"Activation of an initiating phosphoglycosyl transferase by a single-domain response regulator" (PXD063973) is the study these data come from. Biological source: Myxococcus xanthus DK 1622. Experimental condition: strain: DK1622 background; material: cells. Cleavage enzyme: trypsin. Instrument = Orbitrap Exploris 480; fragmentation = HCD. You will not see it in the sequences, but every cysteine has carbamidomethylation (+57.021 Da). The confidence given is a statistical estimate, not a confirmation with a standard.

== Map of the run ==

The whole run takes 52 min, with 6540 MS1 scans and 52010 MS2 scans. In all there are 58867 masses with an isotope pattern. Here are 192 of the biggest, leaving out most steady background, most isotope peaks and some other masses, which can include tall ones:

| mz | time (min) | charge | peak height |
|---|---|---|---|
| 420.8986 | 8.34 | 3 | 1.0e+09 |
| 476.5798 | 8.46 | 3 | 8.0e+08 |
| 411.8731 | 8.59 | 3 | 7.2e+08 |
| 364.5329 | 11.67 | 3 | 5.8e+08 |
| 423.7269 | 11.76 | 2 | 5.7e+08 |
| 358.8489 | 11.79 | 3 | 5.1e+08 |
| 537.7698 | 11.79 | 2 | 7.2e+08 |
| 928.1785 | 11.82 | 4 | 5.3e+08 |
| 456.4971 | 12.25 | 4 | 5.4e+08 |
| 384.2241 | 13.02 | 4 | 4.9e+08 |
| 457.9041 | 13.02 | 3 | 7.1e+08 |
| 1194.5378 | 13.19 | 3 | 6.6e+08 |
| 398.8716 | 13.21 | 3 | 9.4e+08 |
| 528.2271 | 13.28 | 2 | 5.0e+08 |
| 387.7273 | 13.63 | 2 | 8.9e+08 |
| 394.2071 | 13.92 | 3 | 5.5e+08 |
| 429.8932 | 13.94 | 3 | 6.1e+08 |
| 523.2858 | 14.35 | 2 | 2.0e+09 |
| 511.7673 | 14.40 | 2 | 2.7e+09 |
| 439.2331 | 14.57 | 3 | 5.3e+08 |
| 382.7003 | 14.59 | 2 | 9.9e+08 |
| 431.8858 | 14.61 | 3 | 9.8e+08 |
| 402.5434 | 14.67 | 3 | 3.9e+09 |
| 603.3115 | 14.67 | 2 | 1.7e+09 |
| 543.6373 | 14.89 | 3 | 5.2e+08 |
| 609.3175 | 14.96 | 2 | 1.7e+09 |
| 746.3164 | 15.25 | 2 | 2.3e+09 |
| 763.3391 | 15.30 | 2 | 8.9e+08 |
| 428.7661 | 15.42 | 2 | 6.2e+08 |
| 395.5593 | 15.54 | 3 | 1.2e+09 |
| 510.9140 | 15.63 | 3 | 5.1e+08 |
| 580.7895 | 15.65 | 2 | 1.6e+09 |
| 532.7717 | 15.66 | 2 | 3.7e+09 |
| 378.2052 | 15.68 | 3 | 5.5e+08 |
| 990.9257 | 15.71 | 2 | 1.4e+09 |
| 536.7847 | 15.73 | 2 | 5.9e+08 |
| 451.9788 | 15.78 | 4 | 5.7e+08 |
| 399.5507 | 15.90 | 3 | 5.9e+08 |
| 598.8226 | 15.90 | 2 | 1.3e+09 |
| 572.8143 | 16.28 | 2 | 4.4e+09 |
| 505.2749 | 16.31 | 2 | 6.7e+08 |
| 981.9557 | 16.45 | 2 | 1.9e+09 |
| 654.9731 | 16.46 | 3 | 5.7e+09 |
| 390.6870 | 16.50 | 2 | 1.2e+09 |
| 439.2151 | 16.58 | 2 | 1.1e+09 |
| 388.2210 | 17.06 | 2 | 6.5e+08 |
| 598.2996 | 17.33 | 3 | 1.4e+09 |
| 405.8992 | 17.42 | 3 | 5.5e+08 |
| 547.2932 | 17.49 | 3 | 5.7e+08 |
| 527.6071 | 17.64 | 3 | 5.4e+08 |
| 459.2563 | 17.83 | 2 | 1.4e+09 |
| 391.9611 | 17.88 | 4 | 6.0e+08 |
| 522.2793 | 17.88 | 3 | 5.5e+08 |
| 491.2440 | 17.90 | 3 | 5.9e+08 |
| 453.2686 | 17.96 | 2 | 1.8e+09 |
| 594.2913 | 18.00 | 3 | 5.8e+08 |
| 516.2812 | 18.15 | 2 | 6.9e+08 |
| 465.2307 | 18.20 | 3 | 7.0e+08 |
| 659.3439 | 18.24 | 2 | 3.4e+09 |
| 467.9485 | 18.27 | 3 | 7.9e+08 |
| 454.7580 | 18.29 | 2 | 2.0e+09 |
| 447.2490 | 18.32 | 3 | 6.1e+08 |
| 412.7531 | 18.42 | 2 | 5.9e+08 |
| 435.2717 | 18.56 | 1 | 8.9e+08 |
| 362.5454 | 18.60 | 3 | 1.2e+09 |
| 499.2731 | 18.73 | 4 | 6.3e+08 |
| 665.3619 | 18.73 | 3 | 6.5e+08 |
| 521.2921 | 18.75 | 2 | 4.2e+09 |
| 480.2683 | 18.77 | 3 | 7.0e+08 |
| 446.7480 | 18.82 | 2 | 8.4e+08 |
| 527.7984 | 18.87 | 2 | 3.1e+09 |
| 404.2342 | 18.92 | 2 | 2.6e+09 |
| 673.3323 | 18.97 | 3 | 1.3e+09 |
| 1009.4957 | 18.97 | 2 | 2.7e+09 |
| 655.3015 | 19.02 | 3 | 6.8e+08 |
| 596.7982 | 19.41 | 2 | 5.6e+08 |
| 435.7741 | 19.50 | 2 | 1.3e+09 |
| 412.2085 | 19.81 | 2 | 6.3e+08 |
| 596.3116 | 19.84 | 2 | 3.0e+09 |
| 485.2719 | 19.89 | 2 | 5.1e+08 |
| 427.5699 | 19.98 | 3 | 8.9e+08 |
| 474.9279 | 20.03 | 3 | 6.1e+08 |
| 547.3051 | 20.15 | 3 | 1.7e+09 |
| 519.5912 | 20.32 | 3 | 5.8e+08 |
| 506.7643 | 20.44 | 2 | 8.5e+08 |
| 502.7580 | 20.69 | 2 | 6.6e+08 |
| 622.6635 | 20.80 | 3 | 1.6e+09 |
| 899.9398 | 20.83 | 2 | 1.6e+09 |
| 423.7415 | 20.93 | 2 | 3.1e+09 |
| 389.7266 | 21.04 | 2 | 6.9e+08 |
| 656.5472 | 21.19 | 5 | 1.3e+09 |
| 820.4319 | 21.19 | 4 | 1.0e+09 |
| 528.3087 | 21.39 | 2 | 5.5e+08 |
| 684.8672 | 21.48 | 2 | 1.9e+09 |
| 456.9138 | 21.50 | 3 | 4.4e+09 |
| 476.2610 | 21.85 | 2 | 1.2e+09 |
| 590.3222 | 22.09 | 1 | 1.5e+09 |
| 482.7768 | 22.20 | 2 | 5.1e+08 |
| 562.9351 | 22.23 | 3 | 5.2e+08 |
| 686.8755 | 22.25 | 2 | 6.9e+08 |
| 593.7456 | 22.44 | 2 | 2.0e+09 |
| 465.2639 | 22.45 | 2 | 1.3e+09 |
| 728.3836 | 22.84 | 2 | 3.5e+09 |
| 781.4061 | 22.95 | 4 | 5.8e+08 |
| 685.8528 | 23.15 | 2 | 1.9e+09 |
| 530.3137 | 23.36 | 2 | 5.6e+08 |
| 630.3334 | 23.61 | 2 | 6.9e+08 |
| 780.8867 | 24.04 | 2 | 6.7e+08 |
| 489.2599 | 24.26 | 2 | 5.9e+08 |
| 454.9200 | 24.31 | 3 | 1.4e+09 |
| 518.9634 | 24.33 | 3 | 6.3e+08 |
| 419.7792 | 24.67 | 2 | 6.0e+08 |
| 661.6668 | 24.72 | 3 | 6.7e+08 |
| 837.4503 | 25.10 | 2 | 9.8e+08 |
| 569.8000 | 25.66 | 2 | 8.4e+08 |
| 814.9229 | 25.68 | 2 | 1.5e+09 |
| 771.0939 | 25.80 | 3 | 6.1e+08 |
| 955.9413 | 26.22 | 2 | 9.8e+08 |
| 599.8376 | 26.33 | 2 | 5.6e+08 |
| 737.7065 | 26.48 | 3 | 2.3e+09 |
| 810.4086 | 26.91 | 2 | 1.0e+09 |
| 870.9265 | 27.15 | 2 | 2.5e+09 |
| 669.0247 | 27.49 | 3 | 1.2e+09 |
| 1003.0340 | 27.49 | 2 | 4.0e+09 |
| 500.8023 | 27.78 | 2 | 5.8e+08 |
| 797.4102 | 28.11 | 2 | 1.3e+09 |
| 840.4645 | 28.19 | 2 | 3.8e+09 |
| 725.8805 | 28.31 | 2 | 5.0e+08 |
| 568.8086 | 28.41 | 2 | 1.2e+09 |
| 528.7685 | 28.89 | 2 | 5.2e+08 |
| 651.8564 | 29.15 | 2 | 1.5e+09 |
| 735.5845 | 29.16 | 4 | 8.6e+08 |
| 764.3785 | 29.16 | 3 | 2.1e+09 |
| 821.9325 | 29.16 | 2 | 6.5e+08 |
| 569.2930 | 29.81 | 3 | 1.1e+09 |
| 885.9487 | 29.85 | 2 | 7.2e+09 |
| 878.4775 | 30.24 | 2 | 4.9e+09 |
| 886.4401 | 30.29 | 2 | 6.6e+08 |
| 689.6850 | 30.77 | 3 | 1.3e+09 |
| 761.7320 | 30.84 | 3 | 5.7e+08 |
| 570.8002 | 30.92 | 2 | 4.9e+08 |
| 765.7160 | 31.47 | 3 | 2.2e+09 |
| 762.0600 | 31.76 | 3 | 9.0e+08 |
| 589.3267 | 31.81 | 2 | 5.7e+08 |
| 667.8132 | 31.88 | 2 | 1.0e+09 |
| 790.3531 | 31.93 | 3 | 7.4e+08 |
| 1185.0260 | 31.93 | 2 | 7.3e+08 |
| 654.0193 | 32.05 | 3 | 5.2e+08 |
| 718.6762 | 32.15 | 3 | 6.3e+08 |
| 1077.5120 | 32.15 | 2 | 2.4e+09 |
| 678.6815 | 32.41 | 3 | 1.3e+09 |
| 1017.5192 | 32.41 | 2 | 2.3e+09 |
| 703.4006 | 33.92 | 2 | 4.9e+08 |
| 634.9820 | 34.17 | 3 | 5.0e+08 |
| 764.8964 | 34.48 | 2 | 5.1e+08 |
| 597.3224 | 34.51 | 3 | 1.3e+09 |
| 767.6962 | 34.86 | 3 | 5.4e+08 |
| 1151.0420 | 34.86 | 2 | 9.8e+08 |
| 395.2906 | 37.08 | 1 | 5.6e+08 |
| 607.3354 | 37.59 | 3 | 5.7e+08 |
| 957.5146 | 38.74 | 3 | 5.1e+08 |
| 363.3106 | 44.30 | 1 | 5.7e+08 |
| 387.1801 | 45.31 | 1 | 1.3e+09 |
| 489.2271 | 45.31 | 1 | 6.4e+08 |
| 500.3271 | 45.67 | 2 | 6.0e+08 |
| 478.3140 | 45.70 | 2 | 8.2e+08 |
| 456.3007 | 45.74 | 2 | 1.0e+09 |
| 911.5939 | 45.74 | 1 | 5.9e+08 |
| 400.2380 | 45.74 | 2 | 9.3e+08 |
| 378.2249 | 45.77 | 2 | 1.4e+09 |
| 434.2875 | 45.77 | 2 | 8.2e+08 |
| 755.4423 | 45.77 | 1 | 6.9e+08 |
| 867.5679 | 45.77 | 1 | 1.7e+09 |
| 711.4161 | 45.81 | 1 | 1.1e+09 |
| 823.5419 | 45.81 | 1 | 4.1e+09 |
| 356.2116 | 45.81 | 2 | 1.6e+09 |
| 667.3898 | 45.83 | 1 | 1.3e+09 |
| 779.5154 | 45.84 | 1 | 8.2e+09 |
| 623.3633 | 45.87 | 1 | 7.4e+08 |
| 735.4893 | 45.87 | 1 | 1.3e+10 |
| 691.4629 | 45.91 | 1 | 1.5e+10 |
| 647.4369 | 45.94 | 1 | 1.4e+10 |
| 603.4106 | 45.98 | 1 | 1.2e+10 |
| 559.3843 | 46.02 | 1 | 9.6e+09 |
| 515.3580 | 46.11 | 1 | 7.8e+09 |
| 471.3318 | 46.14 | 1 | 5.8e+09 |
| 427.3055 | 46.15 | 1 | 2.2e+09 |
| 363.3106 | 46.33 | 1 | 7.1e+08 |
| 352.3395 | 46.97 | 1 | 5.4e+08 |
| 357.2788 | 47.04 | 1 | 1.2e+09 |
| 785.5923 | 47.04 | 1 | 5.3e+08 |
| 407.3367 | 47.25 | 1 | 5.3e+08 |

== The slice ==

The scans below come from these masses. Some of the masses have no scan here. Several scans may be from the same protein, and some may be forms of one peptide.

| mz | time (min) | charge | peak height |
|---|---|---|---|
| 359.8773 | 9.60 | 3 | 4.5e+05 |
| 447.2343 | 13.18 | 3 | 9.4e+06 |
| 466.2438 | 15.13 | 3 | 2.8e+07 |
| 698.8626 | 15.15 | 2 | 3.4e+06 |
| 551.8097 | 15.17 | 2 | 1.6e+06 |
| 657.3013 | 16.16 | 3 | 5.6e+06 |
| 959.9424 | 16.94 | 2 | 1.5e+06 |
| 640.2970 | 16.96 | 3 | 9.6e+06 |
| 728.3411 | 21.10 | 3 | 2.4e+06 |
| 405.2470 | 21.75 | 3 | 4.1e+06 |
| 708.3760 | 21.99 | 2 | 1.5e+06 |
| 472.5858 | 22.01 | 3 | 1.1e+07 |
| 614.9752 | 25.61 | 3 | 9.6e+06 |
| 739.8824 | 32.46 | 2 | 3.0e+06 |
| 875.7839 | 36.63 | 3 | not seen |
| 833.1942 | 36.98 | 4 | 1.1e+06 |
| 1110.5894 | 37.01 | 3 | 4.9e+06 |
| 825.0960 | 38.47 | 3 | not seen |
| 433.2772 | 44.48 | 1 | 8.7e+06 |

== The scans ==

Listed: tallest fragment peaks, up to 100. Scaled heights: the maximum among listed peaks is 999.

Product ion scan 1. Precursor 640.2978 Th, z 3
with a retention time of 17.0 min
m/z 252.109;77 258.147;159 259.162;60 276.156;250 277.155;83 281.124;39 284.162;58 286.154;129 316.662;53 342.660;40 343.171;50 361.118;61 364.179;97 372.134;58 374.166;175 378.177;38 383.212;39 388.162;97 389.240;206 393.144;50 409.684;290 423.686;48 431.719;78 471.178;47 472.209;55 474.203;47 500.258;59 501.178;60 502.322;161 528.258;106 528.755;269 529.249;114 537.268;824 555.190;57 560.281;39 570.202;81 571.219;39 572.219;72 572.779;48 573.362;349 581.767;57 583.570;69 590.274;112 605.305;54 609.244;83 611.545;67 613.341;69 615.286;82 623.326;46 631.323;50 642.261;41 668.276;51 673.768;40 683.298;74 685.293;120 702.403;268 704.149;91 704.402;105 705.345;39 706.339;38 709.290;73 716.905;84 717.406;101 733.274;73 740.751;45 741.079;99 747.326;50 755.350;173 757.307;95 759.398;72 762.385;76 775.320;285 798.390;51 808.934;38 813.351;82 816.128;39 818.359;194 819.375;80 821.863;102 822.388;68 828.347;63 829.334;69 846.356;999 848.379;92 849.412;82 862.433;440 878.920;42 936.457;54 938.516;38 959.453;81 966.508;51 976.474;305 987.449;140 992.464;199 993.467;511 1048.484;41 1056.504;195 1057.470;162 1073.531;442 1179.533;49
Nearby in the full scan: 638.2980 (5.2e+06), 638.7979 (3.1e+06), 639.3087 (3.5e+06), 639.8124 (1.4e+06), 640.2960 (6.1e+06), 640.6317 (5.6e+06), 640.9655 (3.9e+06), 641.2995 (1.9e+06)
Proposed sequence: YINHSCAPNCEALIEK, secure, 99%
Protein: SET domain protein (MXAN_2378, Q1D9S5)
Ion assignments:
| m/z | ion |
|---|---|
| 252.109 | internal NH |
| 258.147 | y2-H2O |
| 276.156 | y2 |
| 277.155 | b2 |
| 361.118 | internal CEA |
| 372.134 | internal PNC |
| 374.166 | b3-NH3 |
| 388.162 | b6 2+ |
| 389.240 | y3 |
| 423.686 | b7 2+ |
| 431.719 | y7 2+ |
| 472.209 | b8 2+ |
| 474.203 | internal CEAL |
| 500.258 | a4 |
| 501.178 | internal PNCE |
| 502.322 | y4 |
| 528.258 | b4 |
| 528.755 | y9-NH3 2+ |
| 537.268 | y9 2+ |
| 572.779 | y10 2+ |
| 573.362 | y5 |
| 609.244 | b10 2+ |
| 615.286 | b5 |
| 673.768 | b11 2+ |
| 685.293 | internal PNCEAL |
| 702.403 | y6 |
| 709.290 | b12 2+ |
| 747.326 | a6 |
| 757.307 | b6-H2O |
| 775.320 | b6 |
| 813.351 | b14-H2O 2+ |
| 818.359 | a7 |
| 821.863 | y14 2+ |
| 828.347 | b7-H2O |
| 829.334 | b7-NH3 |
| 846.356 | b7 |
| 862.433 | y7 |
| 959.453 | y8-NH3 |
| 976.474 | y8 |
| 1056.504 | y9-NH3 |
| 1073.531 | y9 |

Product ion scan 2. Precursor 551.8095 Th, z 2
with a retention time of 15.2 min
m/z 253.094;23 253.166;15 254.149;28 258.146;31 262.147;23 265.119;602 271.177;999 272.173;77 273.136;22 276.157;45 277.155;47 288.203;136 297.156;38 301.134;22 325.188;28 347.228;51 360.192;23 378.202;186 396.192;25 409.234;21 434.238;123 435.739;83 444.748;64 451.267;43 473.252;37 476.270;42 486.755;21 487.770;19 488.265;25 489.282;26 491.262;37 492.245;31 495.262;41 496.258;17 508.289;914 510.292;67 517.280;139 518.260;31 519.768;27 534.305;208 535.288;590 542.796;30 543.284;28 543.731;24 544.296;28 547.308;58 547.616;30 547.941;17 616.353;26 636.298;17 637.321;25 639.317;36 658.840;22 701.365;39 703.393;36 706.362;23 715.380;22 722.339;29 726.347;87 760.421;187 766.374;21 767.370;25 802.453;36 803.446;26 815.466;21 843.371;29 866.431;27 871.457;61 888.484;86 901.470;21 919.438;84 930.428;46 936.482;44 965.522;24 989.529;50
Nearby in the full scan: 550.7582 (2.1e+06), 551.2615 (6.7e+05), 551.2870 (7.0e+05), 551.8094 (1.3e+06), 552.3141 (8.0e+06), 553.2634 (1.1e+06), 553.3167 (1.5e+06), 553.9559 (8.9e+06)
Proposed sequence: ITQGGVAELSK, probable, 90%
Protein: L-lysine 2,3-aminomutase (kamA, Q1D3A9)
Ion assignments:
| m/z | ion |
|---|---|
| 325.188 | b3-H2O |
| 347.228 | y3 |
| 435.739 | y9-H2O 2+ |
| 444.748 | y9 2+ |
| 476.270 | y4 |
| 486.755 | y10-NH3 2+ |
| 495.262 | y10 2+ |
| 542.796 | precursor-H2O 2+ |
| 547.308 | y5 |
| 703.393 | y7 |
| 760.421 | y8 |
| 871.457 | y9-NH3 |
| 888.484 | y9 |
| 989.529 | y10 |

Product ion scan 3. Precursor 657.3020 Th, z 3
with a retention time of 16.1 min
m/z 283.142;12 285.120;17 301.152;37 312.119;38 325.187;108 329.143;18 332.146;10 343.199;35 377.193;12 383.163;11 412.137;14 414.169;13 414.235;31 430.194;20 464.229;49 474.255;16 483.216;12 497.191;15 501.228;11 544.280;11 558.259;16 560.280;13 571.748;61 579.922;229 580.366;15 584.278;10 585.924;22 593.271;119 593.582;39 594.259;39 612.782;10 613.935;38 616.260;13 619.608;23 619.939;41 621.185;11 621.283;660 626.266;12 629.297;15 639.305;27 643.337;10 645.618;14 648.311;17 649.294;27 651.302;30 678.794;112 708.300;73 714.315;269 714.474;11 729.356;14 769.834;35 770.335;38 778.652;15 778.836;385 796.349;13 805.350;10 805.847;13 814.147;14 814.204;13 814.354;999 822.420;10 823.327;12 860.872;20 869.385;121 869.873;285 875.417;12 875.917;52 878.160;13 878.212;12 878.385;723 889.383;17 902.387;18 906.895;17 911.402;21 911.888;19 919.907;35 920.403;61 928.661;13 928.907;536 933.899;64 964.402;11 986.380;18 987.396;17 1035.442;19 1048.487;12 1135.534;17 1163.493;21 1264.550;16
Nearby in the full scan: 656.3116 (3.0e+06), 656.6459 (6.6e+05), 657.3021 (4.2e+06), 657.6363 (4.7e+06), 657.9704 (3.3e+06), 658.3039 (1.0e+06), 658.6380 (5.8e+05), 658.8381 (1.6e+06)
Proposed sequence: ITQAEADVRYDDESMAR, secure, 99%
Protein: SET domain protein (MXAN_2378, Q1D9S5)
Ion assignments:
| m/z | ion |
|---|---|
| 283.142 | internal TQA-H2O |
| 301.152 | internal TQA |
| 325.187 | b3-H2O |
| 329.143 | internal QAE |
| 343.199 | b3 |
| 377.193 | y3 |
| 414.235 | b4 |
| 430.194 | internal TQAE |
| 464.229 | y4 |
| 571.748 | y9 2+ |
| 585.924 | y15 3+ |
| 593.271 | y5 |
| 619.608 | y16 3+ |
| 619.939 | y16 3+ 13C |
| 621.283 | y10 2+ |
| 651.302 | precursor-H2O 3+ |
| 678.794 | y11 2+ |
| 708.300 | y6 |
| 714.315 | y12 2+ |
| 769.834 | y13-H2O 2+ |
| 770.335 | y13-H2O 2+ 13C |
| 778.836 | y13 2+ |
| 805.350 | y14-H2O 2+ |
| 805.847 | y14-NH3 2+ |
| 814.354 | y14 2+ |
| 823.327 | y7 |
| 869.385 | y15-H2O 2+ |
| 869.873 | y15-NH3 2+ |
| 878.385 | y15 2+ |
| 889.383 | b16-H2O 2+ |
| 919.907 | y16-H2O 2+ |
| 920.403 | y16-NH3 2+ |
| 928.907 | y16 2+ |
| 986.380 | y8 |

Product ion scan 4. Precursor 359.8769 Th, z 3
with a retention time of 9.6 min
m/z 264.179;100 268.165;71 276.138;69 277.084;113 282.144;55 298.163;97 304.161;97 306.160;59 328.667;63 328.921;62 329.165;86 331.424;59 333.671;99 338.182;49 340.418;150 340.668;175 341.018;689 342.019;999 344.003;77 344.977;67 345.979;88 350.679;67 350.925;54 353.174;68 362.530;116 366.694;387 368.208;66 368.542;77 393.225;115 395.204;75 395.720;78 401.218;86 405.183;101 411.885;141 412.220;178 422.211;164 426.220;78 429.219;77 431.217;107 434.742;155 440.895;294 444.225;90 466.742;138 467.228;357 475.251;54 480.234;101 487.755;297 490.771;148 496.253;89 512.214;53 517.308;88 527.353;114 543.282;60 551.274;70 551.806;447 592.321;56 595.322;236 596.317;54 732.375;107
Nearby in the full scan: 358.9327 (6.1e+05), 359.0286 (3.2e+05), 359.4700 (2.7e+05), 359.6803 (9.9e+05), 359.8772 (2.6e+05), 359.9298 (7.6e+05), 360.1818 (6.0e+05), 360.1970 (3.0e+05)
Proposed sequence: ERGHAPGILK, favoured, 70%
Protein: Tryptophan--tRNA ligase (trpS, Q1D5P9), if the peptide is right
Ion assignments:
| m/z | ion |
|---|---|
| 264.179 | y5 2+ |
| 276.138 | b5 2+ |
| 353.174 | b7 2+ |
| 480.234 | b4 |
| 527.353 | y5 |
| 551.274 | b5 |

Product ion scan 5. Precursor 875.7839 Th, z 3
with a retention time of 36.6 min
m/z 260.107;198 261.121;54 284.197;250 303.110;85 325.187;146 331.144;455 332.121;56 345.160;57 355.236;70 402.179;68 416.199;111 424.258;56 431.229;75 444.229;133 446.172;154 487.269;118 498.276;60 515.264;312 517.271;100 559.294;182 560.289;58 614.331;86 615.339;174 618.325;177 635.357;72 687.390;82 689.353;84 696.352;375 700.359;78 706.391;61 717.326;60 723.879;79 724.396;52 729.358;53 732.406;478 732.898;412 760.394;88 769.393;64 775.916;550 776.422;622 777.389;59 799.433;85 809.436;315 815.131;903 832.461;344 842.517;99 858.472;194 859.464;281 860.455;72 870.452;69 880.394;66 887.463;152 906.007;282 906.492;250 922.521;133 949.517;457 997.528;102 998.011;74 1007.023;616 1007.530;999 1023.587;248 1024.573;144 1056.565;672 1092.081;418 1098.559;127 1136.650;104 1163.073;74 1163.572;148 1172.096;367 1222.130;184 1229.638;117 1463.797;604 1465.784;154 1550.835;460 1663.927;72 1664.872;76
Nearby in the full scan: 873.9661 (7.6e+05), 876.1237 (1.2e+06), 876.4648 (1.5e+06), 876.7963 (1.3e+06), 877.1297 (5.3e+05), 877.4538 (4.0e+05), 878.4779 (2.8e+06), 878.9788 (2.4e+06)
Proposed sequence: unassigned

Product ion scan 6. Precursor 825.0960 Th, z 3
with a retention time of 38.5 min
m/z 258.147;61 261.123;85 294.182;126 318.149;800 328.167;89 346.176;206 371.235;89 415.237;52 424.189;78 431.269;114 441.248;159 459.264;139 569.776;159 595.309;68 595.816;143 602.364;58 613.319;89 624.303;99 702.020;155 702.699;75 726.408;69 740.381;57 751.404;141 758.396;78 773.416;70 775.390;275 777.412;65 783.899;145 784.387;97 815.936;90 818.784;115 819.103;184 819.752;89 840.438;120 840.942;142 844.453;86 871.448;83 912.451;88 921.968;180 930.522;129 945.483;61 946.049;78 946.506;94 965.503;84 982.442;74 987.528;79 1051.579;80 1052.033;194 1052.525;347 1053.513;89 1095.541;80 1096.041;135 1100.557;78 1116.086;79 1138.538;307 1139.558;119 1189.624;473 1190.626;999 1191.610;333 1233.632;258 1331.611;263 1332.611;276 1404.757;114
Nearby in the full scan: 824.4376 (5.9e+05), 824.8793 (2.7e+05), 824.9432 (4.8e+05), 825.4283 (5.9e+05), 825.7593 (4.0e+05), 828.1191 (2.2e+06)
Proposed sequence: IGISPYYLSLIDPEHPFCPVR, probable, 90%
Protein: L-lysine 2,3-aminomutase (kamA, Q1D3A9)
Ion assignments:
| m/z | ion |
|---|---|
| 258.147 | internal GIS |
| 371.235 | b4 |
| 424.189 | internal PYY |
| 569.776 | y9 2+ |
| 624.303 | internal PYYLS |
| 740.381 | y12 2+ |
| 775.390 | y6 |
| 783.899 | y13 2+ |
| 819.103 | precursor-H2O 3+ |
| 840.438 | y14 2+ |
| 840.942 | b15-H2O 2+ |
| 912.451 | y7 |
| 921.968 | y15 2+ |
| 1052.033 | b18 2+ |
| 1095.541 | y18 2+ |
| 1096.041 | y18 2+ 13C |
| 1100.557 | b19 2+ |
| 1138.538 | y9 |
Probable second peptide in the scan: FPTLPFTAEVIDAAR (2+, m/z 824.44): b3 346.176, b4 459.264, y7 773.416, y8 844.453, y11 1189.624

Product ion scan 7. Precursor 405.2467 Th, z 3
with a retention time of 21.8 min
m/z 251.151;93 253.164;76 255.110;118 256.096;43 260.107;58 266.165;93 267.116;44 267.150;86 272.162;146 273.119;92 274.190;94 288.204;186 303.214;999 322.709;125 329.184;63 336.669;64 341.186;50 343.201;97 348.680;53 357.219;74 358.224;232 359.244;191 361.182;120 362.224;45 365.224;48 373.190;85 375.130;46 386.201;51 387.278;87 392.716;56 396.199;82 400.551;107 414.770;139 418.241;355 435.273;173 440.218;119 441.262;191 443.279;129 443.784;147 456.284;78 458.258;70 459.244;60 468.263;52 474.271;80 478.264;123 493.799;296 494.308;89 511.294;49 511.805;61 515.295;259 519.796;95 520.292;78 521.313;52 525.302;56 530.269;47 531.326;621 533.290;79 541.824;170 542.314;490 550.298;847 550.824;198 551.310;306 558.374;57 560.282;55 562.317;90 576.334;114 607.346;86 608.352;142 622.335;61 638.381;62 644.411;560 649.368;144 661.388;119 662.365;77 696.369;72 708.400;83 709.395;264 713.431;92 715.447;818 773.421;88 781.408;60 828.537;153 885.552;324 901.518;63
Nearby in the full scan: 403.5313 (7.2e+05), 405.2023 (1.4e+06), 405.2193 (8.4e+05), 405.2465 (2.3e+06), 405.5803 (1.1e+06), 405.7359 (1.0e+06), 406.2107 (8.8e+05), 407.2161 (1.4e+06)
Proposed sequence: LNTGLAIIDKR, secure, 99%
Protein: Ribose-phosphate pyrophosphokinase (prs, Q1D294)
Ion assignments:
| m/z | ion |
|---|---|
| 255.110 | internal NTG-H2O |
| 266.165 | y4 2+ |
| 272.162 | internal TGL |
| 273.119 | internal NTG |
| 303.214 | y2 |
| 322.709 | y5 2+ |
| 329.184 | b3 |
| 343.201 | internal TGLA |
| 358.224 | y6 2+ |
| 386.201 | b4 |
| 414.770 | y7 2+ |
| 418.241 | y3 |
| 443.279 | y8 2+ |
| 493.799 | y9 2+ |
| 511.805 | b10-NH3 2+ |
| 531.326 | y4 |
| 541.824 | y10-H2O 2+ |
| 542.314 | y10-NH3 2+ |
| 550.824 | y10 2+ |
| 644.411 | y5 |
| 715.447 | y6 |
| 828.537 | y7 |
| 885.552 | y8 |

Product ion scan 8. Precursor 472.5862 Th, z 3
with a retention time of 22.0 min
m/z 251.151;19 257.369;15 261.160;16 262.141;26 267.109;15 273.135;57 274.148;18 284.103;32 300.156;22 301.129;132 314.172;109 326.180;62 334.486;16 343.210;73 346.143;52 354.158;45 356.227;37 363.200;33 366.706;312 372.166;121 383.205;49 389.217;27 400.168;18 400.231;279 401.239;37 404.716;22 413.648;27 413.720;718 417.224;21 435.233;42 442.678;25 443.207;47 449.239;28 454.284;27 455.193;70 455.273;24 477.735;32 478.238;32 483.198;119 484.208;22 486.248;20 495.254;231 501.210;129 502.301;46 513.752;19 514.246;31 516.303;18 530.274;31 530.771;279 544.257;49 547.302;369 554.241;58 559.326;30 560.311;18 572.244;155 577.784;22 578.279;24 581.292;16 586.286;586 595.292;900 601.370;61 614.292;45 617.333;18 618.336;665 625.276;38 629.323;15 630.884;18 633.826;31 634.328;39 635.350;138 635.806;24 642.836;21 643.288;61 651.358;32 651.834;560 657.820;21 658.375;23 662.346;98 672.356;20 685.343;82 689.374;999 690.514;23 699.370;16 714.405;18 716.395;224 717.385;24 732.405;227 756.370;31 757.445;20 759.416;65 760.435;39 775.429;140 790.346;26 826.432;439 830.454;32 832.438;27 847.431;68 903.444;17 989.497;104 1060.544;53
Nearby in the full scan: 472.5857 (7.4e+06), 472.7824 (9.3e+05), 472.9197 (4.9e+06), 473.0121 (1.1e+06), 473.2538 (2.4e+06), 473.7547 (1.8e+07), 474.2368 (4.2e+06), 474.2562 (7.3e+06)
Proposed sequence: LLEAYHAAFGPAR, secure, 99%
Protein: Tryptophan--tRNA ligase (trpS, Q1D5P9)
Ion assignments:
| m/z | ion |
|---|---|
| 273.135 | internal YH-CO |
| 301.129 | internal YH |
| 314.172 | internal LEA |
| 326.180 | y3-NH3 |
| 343.210 | y3 |
| 372.166 | internal AYH |
| 383.205 | y4-NH3 |
| 400.231 | y4 |
| 413.720 | y8 2+ |
| 435.233 | b8 2+ |
| 443.207 | internal AYHA |
| 495.254 | y9 2+ |
| 501.210 | internal EAYH |
| 530.274 | y5-NH3 |
| 530.771 | y10 2+ |
| 547.302 | y5 |
| 586.286 | y11-H2O 2+ |
| 595.292 | y11 2+ |
| 618.336 | y6 |
| 651.834 | y12 2+ |
| 689.374 | y7 |
| 826.432 | y8 |
| 989.497 | y9 |
| 1060.544 | y10 |

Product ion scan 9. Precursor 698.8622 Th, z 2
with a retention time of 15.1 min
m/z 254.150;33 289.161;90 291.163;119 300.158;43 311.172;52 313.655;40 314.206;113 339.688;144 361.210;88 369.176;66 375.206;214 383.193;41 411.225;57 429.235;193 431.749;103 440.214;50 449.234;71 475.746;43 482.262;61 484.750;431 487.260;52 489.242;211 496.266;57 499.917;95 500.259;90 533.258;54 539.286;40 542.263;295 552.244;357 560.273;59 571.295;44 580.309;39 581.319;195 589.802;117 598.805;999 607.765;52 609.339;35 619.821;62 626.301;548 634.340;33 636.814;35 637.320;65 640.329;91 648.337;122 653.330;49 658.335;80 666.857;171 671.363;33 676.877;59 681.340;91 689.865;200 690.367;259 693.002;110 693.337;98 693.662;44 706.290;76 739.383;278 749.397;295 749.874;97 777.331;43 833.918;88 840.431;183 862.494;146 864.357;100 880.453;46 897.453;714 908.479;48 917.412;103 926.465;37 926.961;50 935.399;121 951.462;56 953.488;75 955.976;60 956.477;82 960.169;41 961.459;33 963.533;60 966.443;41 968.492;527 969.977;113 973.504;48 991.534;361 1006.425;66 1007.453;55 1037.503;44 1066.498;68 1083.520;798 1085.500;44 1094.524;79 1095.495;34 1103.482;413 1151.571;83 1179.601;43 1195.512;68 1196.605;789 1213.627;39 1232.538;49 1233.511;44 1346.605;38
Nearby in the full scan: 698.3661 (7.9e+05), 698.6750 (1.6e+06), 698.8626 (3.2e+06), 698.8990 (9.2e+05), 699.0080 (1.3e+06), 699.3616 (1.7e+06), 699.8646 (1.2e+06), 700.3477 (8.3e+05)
Proposed sequence: TVLDAGTIHNEAR, secure, 99%
Protein: SET domain protein (MXAN_2378, Q1D9S5)
Ion assignments:
| m/z | ion |
|---|---|
| 300.158 | internal LDA |
| 314.206 | b3 |
| 411.225 | b4-H2O |
| 429.235 | b4 |
| 449.234 | y8 2+ |
| 475.746 | y9-H2O 2+ |
| 482.262 | b5-H2O |
| 484.750 | y9 2+ |
| 489.242 | y4 |
| 533.258 | y10-H2O 2+ |
| 539.286 | b6-H2O |
| 542.263 | y10 2+ |
| 589.802 | y11-H2O 2+ |
| 598.805 | y11 2+ |
| 626.301 | y5 |
| 640.329 | b7-H2O |
| 648.337 | y12 2+ |
| 658.335 | b7 |
| 689.865 | precursor-H2O 2+ |
| 690.367 | precursor-H2O 2+ 13C |
| 739.383 | y6 |
| 840.431 | y7 |
| 897.453 | y8 |
| 908.479 | b9 |
| 951.462 | y9-NH3 |
| 968.492 | y9 |
| 1066.498 | y10-NH3 |
| 1083.520 | y10 |
| 1151.571 | b11 |
| 1196.605 | y11 |

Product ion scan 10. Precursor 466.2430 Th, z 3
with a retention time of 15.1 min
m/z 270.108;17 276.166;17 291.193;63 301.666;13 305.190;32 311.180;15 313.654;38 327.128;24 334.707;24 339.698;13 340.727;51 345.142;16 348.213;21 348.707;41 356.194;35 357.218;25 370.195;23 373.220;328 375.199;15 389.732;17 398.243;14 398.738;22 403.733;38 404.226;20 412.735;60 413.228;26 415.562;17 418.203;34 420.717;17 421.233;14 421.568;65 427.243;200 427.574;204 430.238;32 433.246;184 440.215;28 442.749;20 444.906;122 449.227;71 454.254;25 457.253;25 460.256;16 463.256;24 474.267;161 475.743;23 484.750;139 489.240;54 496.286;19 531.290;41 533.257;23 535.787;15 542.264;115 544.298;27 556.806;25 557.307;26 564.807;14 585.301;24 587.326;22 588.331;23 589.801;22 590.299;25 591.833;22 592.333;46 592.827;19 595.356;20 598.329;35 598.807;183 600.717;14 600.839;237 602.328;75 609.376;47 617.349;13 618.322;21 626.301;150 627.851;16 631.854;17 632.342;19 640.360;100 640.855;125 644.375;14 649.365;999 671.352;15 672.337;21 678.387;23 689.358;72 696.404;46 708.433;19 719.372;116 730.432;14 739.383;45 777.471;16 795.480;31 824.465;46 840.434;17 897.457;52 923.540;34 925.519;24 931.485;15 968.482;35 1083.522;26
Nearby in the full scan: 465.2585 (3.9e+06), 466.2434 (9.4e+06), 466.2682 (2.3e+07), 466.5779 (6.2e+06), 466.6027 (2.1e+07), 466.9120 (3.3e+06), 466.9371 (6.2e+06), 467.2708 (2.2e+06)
The same neutral mass as scan 9, at another charge and at about the same time. Recurring here: scan 9's y7, y8, y8 2+, y9, y9 2+, y10, y10 2+ and y11 2+.
Proposed sequence: TVLDAGTIHNEAR, secure, 99%
Protein: SET domain protein (MXAN_2378, Q1D9S5)
Ion assignments:
| m/z | ion |
|---|---|
| 313.654 | y5 2+ |
| 370.195 | y6 2+ |
| 375.199 | y3 |
| 420.717 | y7 2+ |
| 449.227 | y8 2+ |
| 475.743 | y9-H2O 2+ |
| 484.750 | y9 2+ |
| 489.240 | y4 |
| 533.257 | y10-H2O 2+ |
| 542.264 | y10 2+ |
| 589.801 | y11-H2O 2+ |
| 590.299 | y11-NH3 2+ |
| 598.807 | y11 2+ |
| 626.301 | y5 |
| 739.383 | y6 |
| 840.434 | y7 |
| 897.457 | y8 |
| 968.482 | y9 |
| 1083.522 | y10 |
Probable second peptide in the scan: VPLREISQTPTR (3+, m/z 466.27): y2 276.166, y3 373.220, y4 474.267, b5 595.356, y5 602.328, y6 689.358, y8 931.485

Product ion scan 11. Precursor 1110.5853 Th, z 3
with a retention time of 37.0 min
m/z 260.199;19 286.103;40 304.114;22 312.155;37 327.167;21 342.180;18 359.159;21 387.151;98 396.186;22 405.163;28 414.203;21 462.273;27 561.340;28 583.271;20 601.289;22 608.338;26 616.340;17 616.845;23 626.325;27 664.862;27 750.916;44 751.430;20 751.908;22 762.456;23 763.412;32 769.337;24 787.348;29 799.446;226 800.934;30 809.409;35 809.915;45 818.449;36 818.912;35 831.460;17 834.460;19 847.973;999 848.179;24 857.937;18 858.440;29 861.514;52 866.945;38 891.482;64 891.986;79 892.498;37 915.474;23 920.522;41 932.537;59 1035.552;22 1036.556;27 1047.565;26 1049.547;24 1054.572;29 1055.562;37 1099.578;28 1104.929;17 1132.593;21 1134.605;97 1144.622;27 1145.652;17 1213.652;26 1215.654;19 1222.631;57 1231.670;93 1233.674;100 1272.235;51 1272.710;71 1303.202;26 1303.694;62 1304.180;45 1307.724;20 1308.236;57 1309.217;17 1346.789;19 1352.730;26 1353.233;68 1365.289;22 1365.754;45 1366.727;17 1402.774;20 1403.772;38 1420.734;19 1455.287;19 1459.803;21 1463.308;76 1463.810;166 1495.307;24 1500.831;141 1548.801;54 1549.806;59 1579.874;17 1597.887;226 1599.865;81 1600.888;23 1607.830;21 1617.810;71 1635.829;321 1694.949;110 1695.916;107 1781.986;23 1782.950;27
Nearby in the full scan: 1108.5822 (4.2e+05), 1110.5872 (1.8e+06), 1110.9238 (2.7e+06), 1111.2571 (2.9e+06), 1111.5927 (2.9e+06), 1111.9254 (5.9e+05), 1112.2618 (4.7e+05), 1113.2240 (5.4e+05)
Proposed sequence: TDSTPVDAPKPLPTQSPPPGLVSDAPLYDLLK, secure, 99%
Protein: Tryptophan--tRNA ligase (trpS, Q1D5P9)
Ion assignments:
| m/z | ion |
|---|---|
| 260.199 | y2 |
| 286.103 | b3-H2O |
| 304.114 | b3 |
| 312.155 | internal PVD |
| 327.167 | internal PTQ |
| 387.151 | b4-H2O |
| 405.163 | b4 |
| 462.273 | internal PPPGL |
| 561.340 | internal PPPGLV |
| 583.271 | b6-H2O |
| 601.289 | b6 |
| 608.338 | y11-H2O 2+ |
| 750.916 | y14 2+ |
| 769.337 | b8-H2O |
| 787.348 | b8 |
| 799.446 | y15 2+ |
| 809.409 | b16-H2O 2+ |
| 809.915 | b16-NH3 2+ |
| 847.973 | y16 2+ |
| 857.937 | b17-H2O 2+ |
| 858.440 | b17-NH3 2+ |
| 861.514 | y7 |
| 866.945 | b17 2+ |
| 891.482 | y17 2+ |
| 891.986 | y17 2+ 13C |
| 915.474 | b18 2+ |
| 932.537 | y8 |
| 1047.565 | y9 |
| 1054.572 | y20 2+ |
| 1104.929 | precursor-NH3 3+ |
| 1134.605 | y10 |
| 1215.654 | y11-H2O |
| 1222.631 | b12 |
| 1233.674 | y11 |
| 1272.235 | y24 2+ |
| 1307.724 | y25 2+ |
| 1308.236 | y25 2+ 13C |
| 1403.772 | y13 |
| 1420.734 | b14 |
| 1463.308 | y28 2+ |
| 1463.810 | y28 2+ 13C |
| 1500.831 | y14 |
| 1548.801 | b15 |
| 1549.806 | b15 13C |
| 1579.874 | y15-H2O |
| 1597.887 | y15 |
| 1607.830 | a16 |
| 1617.810 | b16-H2O |
| 1635.829 | b16 |
| 1694.949 | y16 |
| 1781.986 | y17 |

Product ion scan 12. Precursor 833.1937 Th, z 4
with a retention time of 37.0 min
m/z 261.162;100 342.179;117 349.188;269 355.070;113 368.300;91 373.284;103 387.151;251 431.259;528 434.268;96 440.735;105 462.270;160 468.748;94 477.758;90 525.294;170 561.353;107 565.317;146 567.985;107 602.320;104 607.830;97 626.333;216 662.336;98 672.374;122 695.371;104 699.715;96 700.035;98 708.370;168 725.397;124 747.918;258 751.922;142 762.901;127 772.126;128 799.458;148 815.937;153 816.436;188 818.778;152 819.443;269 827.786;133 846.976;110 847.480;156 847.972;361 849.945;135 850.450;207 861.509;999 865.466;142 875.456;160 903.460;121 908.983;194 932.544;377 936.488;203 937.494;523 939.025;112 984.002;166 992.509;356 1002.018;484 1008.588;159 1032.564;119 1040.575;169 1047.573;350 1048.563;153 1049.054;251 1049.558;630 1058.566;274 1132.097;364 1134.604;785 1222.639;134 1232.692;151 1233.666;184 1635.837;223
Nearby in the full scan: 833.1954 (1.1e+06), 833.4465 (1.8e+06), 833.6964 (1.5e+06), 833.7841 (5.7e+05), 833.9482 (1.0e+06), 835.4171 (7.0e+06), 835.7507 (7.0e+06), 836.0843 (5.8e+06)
Same neutral mass as scan 11, at another charge and at about the same time. Recurring here: that scan's b16, y7, y8, y9, y10, y11, y15 2+ and y16 2+.
Proposed sequence: TDSTPVDAPKPLPTQSPPPGLVSDAPLYDLLK, probable, 90%
Protein: Tryptophan--tRNA ligase (trpS, Q1D5P9)
Ion assignments:
| m/z | ion |
|---|---|
| 349.188 | internal PPPG |
| 373.284 | y3 |
| 387.151 | b4-H2O |
| 431.259 | y7 2+ |
| 462.270 | internal PPPGL |
| 602.320 | internal PLYDL |
| 799.458 | y15 2+ |
| 847.972 | y16 2+ |
| 861.509 | y7 |
| 932.544 | y8 |
| 984.002 | b20-NH3 2+ |
| 992.509 | b20 2+ |
| 1047.573 | y9 |
| 1049.054 | b21 2+ |
| 1134.604 | y10 |
| 1222.639 | b12 |
| 1233.666 | y11 |
| 1635.837 | b16 |

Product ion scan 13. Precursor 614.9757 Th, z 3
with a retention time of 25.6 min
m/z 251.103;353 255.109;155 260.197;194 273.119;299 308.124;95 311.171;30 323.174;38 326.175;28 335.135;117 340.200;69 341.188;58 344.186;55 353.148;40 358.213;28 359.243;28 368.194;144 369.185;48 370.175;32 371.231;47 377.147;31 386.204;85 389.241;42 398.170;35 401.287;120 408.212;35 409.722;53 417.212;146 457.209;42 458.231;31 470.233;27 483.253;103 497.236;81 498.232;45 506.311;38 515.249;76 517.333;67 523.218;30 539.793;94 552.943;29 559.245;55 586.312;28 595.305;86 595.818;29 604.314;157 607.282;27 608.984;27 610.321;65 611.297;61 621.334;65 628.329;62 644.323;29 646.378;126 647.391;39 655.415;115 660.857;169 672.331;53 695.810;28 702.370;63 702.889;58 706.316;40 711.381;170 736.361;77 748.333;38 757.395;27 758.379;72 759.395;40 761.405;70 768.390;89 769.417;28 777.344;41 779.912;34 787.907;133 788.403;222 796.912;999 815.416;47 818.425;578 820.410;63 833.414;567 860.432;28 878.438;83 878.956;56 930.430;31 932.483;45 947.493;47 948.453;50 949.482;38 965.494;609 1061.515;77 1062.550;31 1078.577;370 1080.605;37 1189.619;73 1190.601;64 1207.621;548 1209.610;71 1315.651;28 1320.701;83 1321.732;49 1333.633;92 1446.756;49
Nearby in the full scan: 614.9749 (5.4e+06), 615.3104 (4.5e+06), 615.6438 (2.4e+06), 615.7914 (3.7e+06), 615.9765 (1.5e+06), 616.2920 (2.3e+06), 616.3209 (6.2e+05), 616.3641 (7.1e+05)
Proposed sequence: SYGNTIELFGDEKEIK, secure, 99%
Protein: Tryptophan--tRNA ligase (trpS, Q1D5P9)
Ion assignments:
| m/z | ion |
|---|---|
| 251.103 | b2 |
| 255.109 | internal GNT-H2O |
| 260.197 | y2 |
| 273.119 | internal GNT |
| 308.124 | b3 |
| 335.135 | internal YGN |
| 371.231 | y3-H2O |
| 386.204 | internal GNTI |
| 389.241 | y3 |
| 483.253 | y8 2+ |
| 517.333 | y4 |
| 523.218 | b5 |
| 539.793 | y9 2+ |
| 595.305 | y10-H2O 2+ |
| 604.314 | y10 2+ |
| 646.378 | y5 |
| 660.857 | y11 2+ |
| 702.370 | y12-H2O 2+ |
| 711.381 | y12 2+ |
| 759.395 | y13-H2O 2+ |
| 761.405 | y6 |
| 787.907 | y14-H2O 2+ |
| 788.403 | y14-NH3 2+ |
| 796.912 | y14 2+ |
| 818.425 | y7 |
| 947.493 | y8-H2O |
| 965.494 | y8 |
| 1078.577 | y9 |
| 1189.619 | y10-H2O |
| 1190.601 | y10-NH3 |
| 1207.621 | y10 |
| 1320.701 | y11 |

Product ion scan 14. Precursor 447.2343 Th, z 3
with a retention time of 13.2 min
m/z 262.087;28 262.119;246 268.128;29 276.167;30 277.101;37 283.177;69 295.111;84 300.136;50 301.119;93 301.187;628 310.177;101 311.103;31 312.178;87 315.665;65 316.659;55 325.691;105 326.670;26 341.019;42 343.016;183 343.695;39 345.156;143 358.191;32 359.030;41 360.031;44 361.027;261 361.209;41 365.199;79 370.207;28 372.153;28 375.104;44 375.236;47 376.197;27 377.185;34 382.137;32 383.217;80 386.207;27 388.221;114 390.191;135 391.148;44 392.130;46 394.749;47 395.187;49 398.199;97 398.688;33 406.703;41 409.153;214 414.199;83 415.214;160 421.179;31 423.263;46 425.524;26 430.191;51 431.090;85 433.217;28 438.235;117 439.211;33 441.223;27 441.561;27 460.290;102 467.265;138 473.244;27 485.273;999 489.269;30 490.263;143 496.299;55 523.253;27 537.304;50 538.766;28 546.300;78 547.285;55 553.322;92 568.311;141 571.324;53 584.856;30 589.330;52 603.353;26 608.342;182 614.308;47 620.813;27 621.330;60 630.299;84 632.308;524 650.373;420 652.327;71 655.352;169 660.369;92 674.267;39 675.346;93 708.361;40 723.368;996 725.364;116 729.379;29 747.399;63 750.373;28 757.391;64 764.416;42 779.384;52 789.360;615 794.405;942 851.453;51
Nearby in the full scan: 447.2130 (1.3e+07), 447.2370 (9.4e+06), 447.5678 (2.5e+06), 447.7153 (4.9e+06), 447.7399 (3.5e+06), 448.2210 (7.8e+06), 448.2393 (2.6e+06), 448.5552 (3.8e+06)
Proposed sequence: VFAGNSNPGLAHR, probable, 90%
Protein: Ribose-phosphate pyrophosphokinase (prs, Q1D294)
Ion assignments:
| m/z | ion |
|---|---|
| 312.178 | y2 |
| 325.691 | y6 2+ |
| 383.217 | y3 |
| 441.561 | precursor-NH3 3+ |
| 496.299 | y4 |
| 538.766 | y11-NH3 2+ |
| 547.285 | y11 2+ |
| 553.322 | y5 |
| 620.813 | y12 2+ |
| 650.373 | y6 |
| 747.399 | y7-NH3 |
| 764.416 | y7 |
| 851.453 | y8 |
Probable second peptide in the scan: NFM[Oxidation]PSPGK (2+, m/z 447.21): b2 262.119, y3 301.187, y4 388.221, b3 409.153, y5 485.273, y6 632.308

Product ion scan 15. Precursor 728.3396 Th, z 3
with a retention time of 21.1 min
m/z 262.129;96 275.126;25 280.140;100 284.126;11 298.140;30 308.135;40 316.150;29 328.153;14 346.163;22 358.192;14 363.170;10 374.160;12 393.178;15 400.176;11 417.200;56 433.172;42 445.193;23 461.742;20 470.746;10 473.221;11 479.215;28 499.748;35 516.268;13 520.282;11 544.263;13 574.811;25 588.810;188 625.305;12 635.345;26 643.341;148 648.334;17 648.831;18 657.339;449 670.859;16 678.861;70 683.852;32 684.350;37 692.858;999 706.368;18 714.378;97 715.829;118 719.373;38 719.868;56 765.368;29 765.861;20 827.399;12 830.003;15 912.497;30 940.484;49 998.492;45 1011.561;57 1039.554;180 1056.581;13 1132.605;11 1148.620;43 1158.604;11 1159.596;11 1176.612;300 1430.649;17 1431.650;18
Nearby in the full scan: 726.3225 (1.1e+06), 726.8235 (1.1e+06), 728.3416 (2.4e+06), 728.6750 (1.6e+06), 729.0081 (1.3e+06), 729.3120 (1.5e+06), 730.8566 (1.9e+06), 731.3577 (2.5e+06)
Proposed sequence: FNTQYVPGYDPADPEGKER, probable, 90%
Protein: Tryptophan--tRNA ligase (trpS, Q1D5P9)
Ion assignments:
| m/z | ion |
|---|---|
| 358.192 | y6 2+ |
| 363.170 | b3 |
| 473.221 | b4-H2O |
| 499.748 | y9 2+ |
| 715.829 | y13 2+ |
| 765.368 | y14 2+ |
| 998.492 | y9 |
| 1430.649 | y13 |
| 1431.650 | y13 13C |

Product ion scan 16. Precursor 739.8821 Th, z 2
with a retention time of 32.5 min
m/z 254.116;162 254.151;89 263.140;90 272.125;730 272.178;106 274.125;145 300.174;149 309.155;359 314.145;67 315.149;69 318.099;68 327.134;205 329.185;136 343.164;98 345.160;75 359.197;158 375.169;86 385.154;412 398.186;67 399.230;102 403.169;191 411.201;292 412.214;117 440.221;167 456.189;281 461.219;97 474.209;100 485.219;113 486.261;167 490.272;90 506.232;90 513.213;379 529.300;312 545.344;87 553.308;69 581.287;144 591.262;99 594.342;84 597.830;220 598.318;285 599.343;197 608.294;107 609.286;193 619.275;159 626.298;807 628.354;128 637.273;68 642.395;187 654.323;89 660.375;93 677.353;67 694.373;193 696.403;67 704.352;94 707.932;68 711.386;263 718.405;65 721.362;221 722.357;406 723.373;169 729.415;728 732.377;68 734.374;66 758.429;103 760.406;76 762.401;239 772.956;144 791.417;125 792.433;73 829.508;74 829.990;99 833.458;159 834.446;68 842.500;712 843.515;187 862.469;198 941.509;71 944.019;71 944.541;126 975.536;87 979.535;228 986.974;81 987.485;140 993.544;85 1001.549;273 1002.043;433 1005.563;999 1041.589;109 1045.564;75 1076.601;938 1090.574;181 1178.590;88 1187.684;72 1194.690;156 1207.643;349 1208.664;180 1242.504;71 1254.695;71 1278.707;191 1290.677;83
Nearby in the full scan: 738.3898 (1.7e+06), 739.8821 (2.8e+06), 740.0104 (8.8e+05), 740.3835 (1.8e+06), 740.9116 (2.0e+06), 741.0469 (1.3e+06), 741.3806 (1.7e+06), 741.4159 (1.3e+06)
Proposed sequence: EAAMAYLSLGLDPK, secure, 99%
Protein: Tryptophan--tRNA ligase (trpS, Q1D5P9)
Ion assignments:
| m/z | ion |
|---|---|
| 254.116 | b3-H2O |
| 272.125 | b3 |
| 274.125 | internal AAM |
| 345.160 | internal AAMA |
| 359.197 | y3 |
| 375.169 | a4 |
| 385.154 | b4-H2O |
| 403.169 | b4 |
| 456.189 | b5-H2O |
| 474.209 | b5 |
| 529.300 | y5 |
| 637.273 | b6 |
| 729.415 | y7 |
| 842.500 | y8 |
| 1005.563 | y9 |
| 1076.601 | y10 |
| 1207.643 | y11 |

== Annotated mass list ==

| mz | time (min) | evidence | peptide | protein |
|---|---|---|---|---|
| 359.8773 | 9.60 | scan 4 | ERGHAPGILK (uncertain) | trpS, if the peptide is right |
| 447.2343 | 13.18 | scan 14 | VFAGNSNPGLAHR | prs |
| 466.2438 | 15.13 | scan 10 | TVLDAGTIHNEAR | SET domain protein (Q1D9S5) |
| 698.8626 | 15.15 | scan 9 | TVLDAGTIHNEAR | SET domain protein (Q1D9S5) |
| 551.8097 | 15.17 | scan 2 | ITQGGVAELSK | kamA |
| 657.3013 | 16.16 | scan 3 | ITQAEADVRYDDESMAR | SET domain protein (Q1D9S5) |
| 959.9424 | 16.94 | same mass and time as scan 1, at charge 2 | YINHSCAPNCEALIEK | SET domain protein (Q1D9S5) |
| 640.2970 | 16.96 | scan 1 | YINHSCAPNCEALIEK | SET domain protein (Q1D9S5) |
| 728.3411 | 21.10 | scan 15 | FNTQYVPGYDPADPEGKER | trpS |
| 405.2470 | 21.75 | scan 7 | LNTGLAIIDKR | prs |
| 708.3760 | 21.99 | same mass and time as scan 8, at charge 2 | LLEAYHAAFGPAR | trpS |
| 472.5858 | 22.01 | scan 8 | LLEAYHAAFGPAR | trpS |
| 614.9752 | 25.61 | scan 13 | SYGNTIELFGDEKEIK | trpS |
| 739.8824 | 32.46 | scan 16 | EAAMAYLSLGLDPK | trpS |
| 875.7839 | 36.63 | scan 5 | no label | - |
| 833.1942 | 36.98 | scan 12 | TDSTPVDAPKPLPTQSPPPGLVSDAPLYDLLK | trpS |
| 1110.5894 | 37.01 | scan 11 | TDSTPVDAPKPLPTQSPPPGLVSDAPLYDLLK | trpS |
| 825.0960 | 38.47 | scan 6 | IGISPYYLSLIDPEHPFCPVR | kamA |
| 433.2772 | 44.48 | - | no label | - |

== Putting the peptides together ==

- Scans 1, 3, 9 and 10: 3 peptides of SET domain protein (MXAN_2378, Q1D9S5). These scans cover residues 47-63 and 75-103 of its 220 residues.
- Scans 2 and 6: 2 peptides of L-lysine 2,3-aminomutase (kamA, Q1D3A9). These scans cover residues 74-94 and 154-164 of its 410 residues.
- Scans 7 and 14: 2 peptides of Ribose-phosphate pyrophosphokinase (prs, Q1D294). These scans cover residues 8-20 and 187-197 of its 316 residues.
- Scans 8, 11, 12, 13, 15 and 16: 5 peptides of Tryptophan--tRNA ligase (trpS, Q1D5P9). These scans cover residues 59-72, 160-178, 210-225, 233-264 and 293-305 of its 347 residues. Scan 4 may belong here too.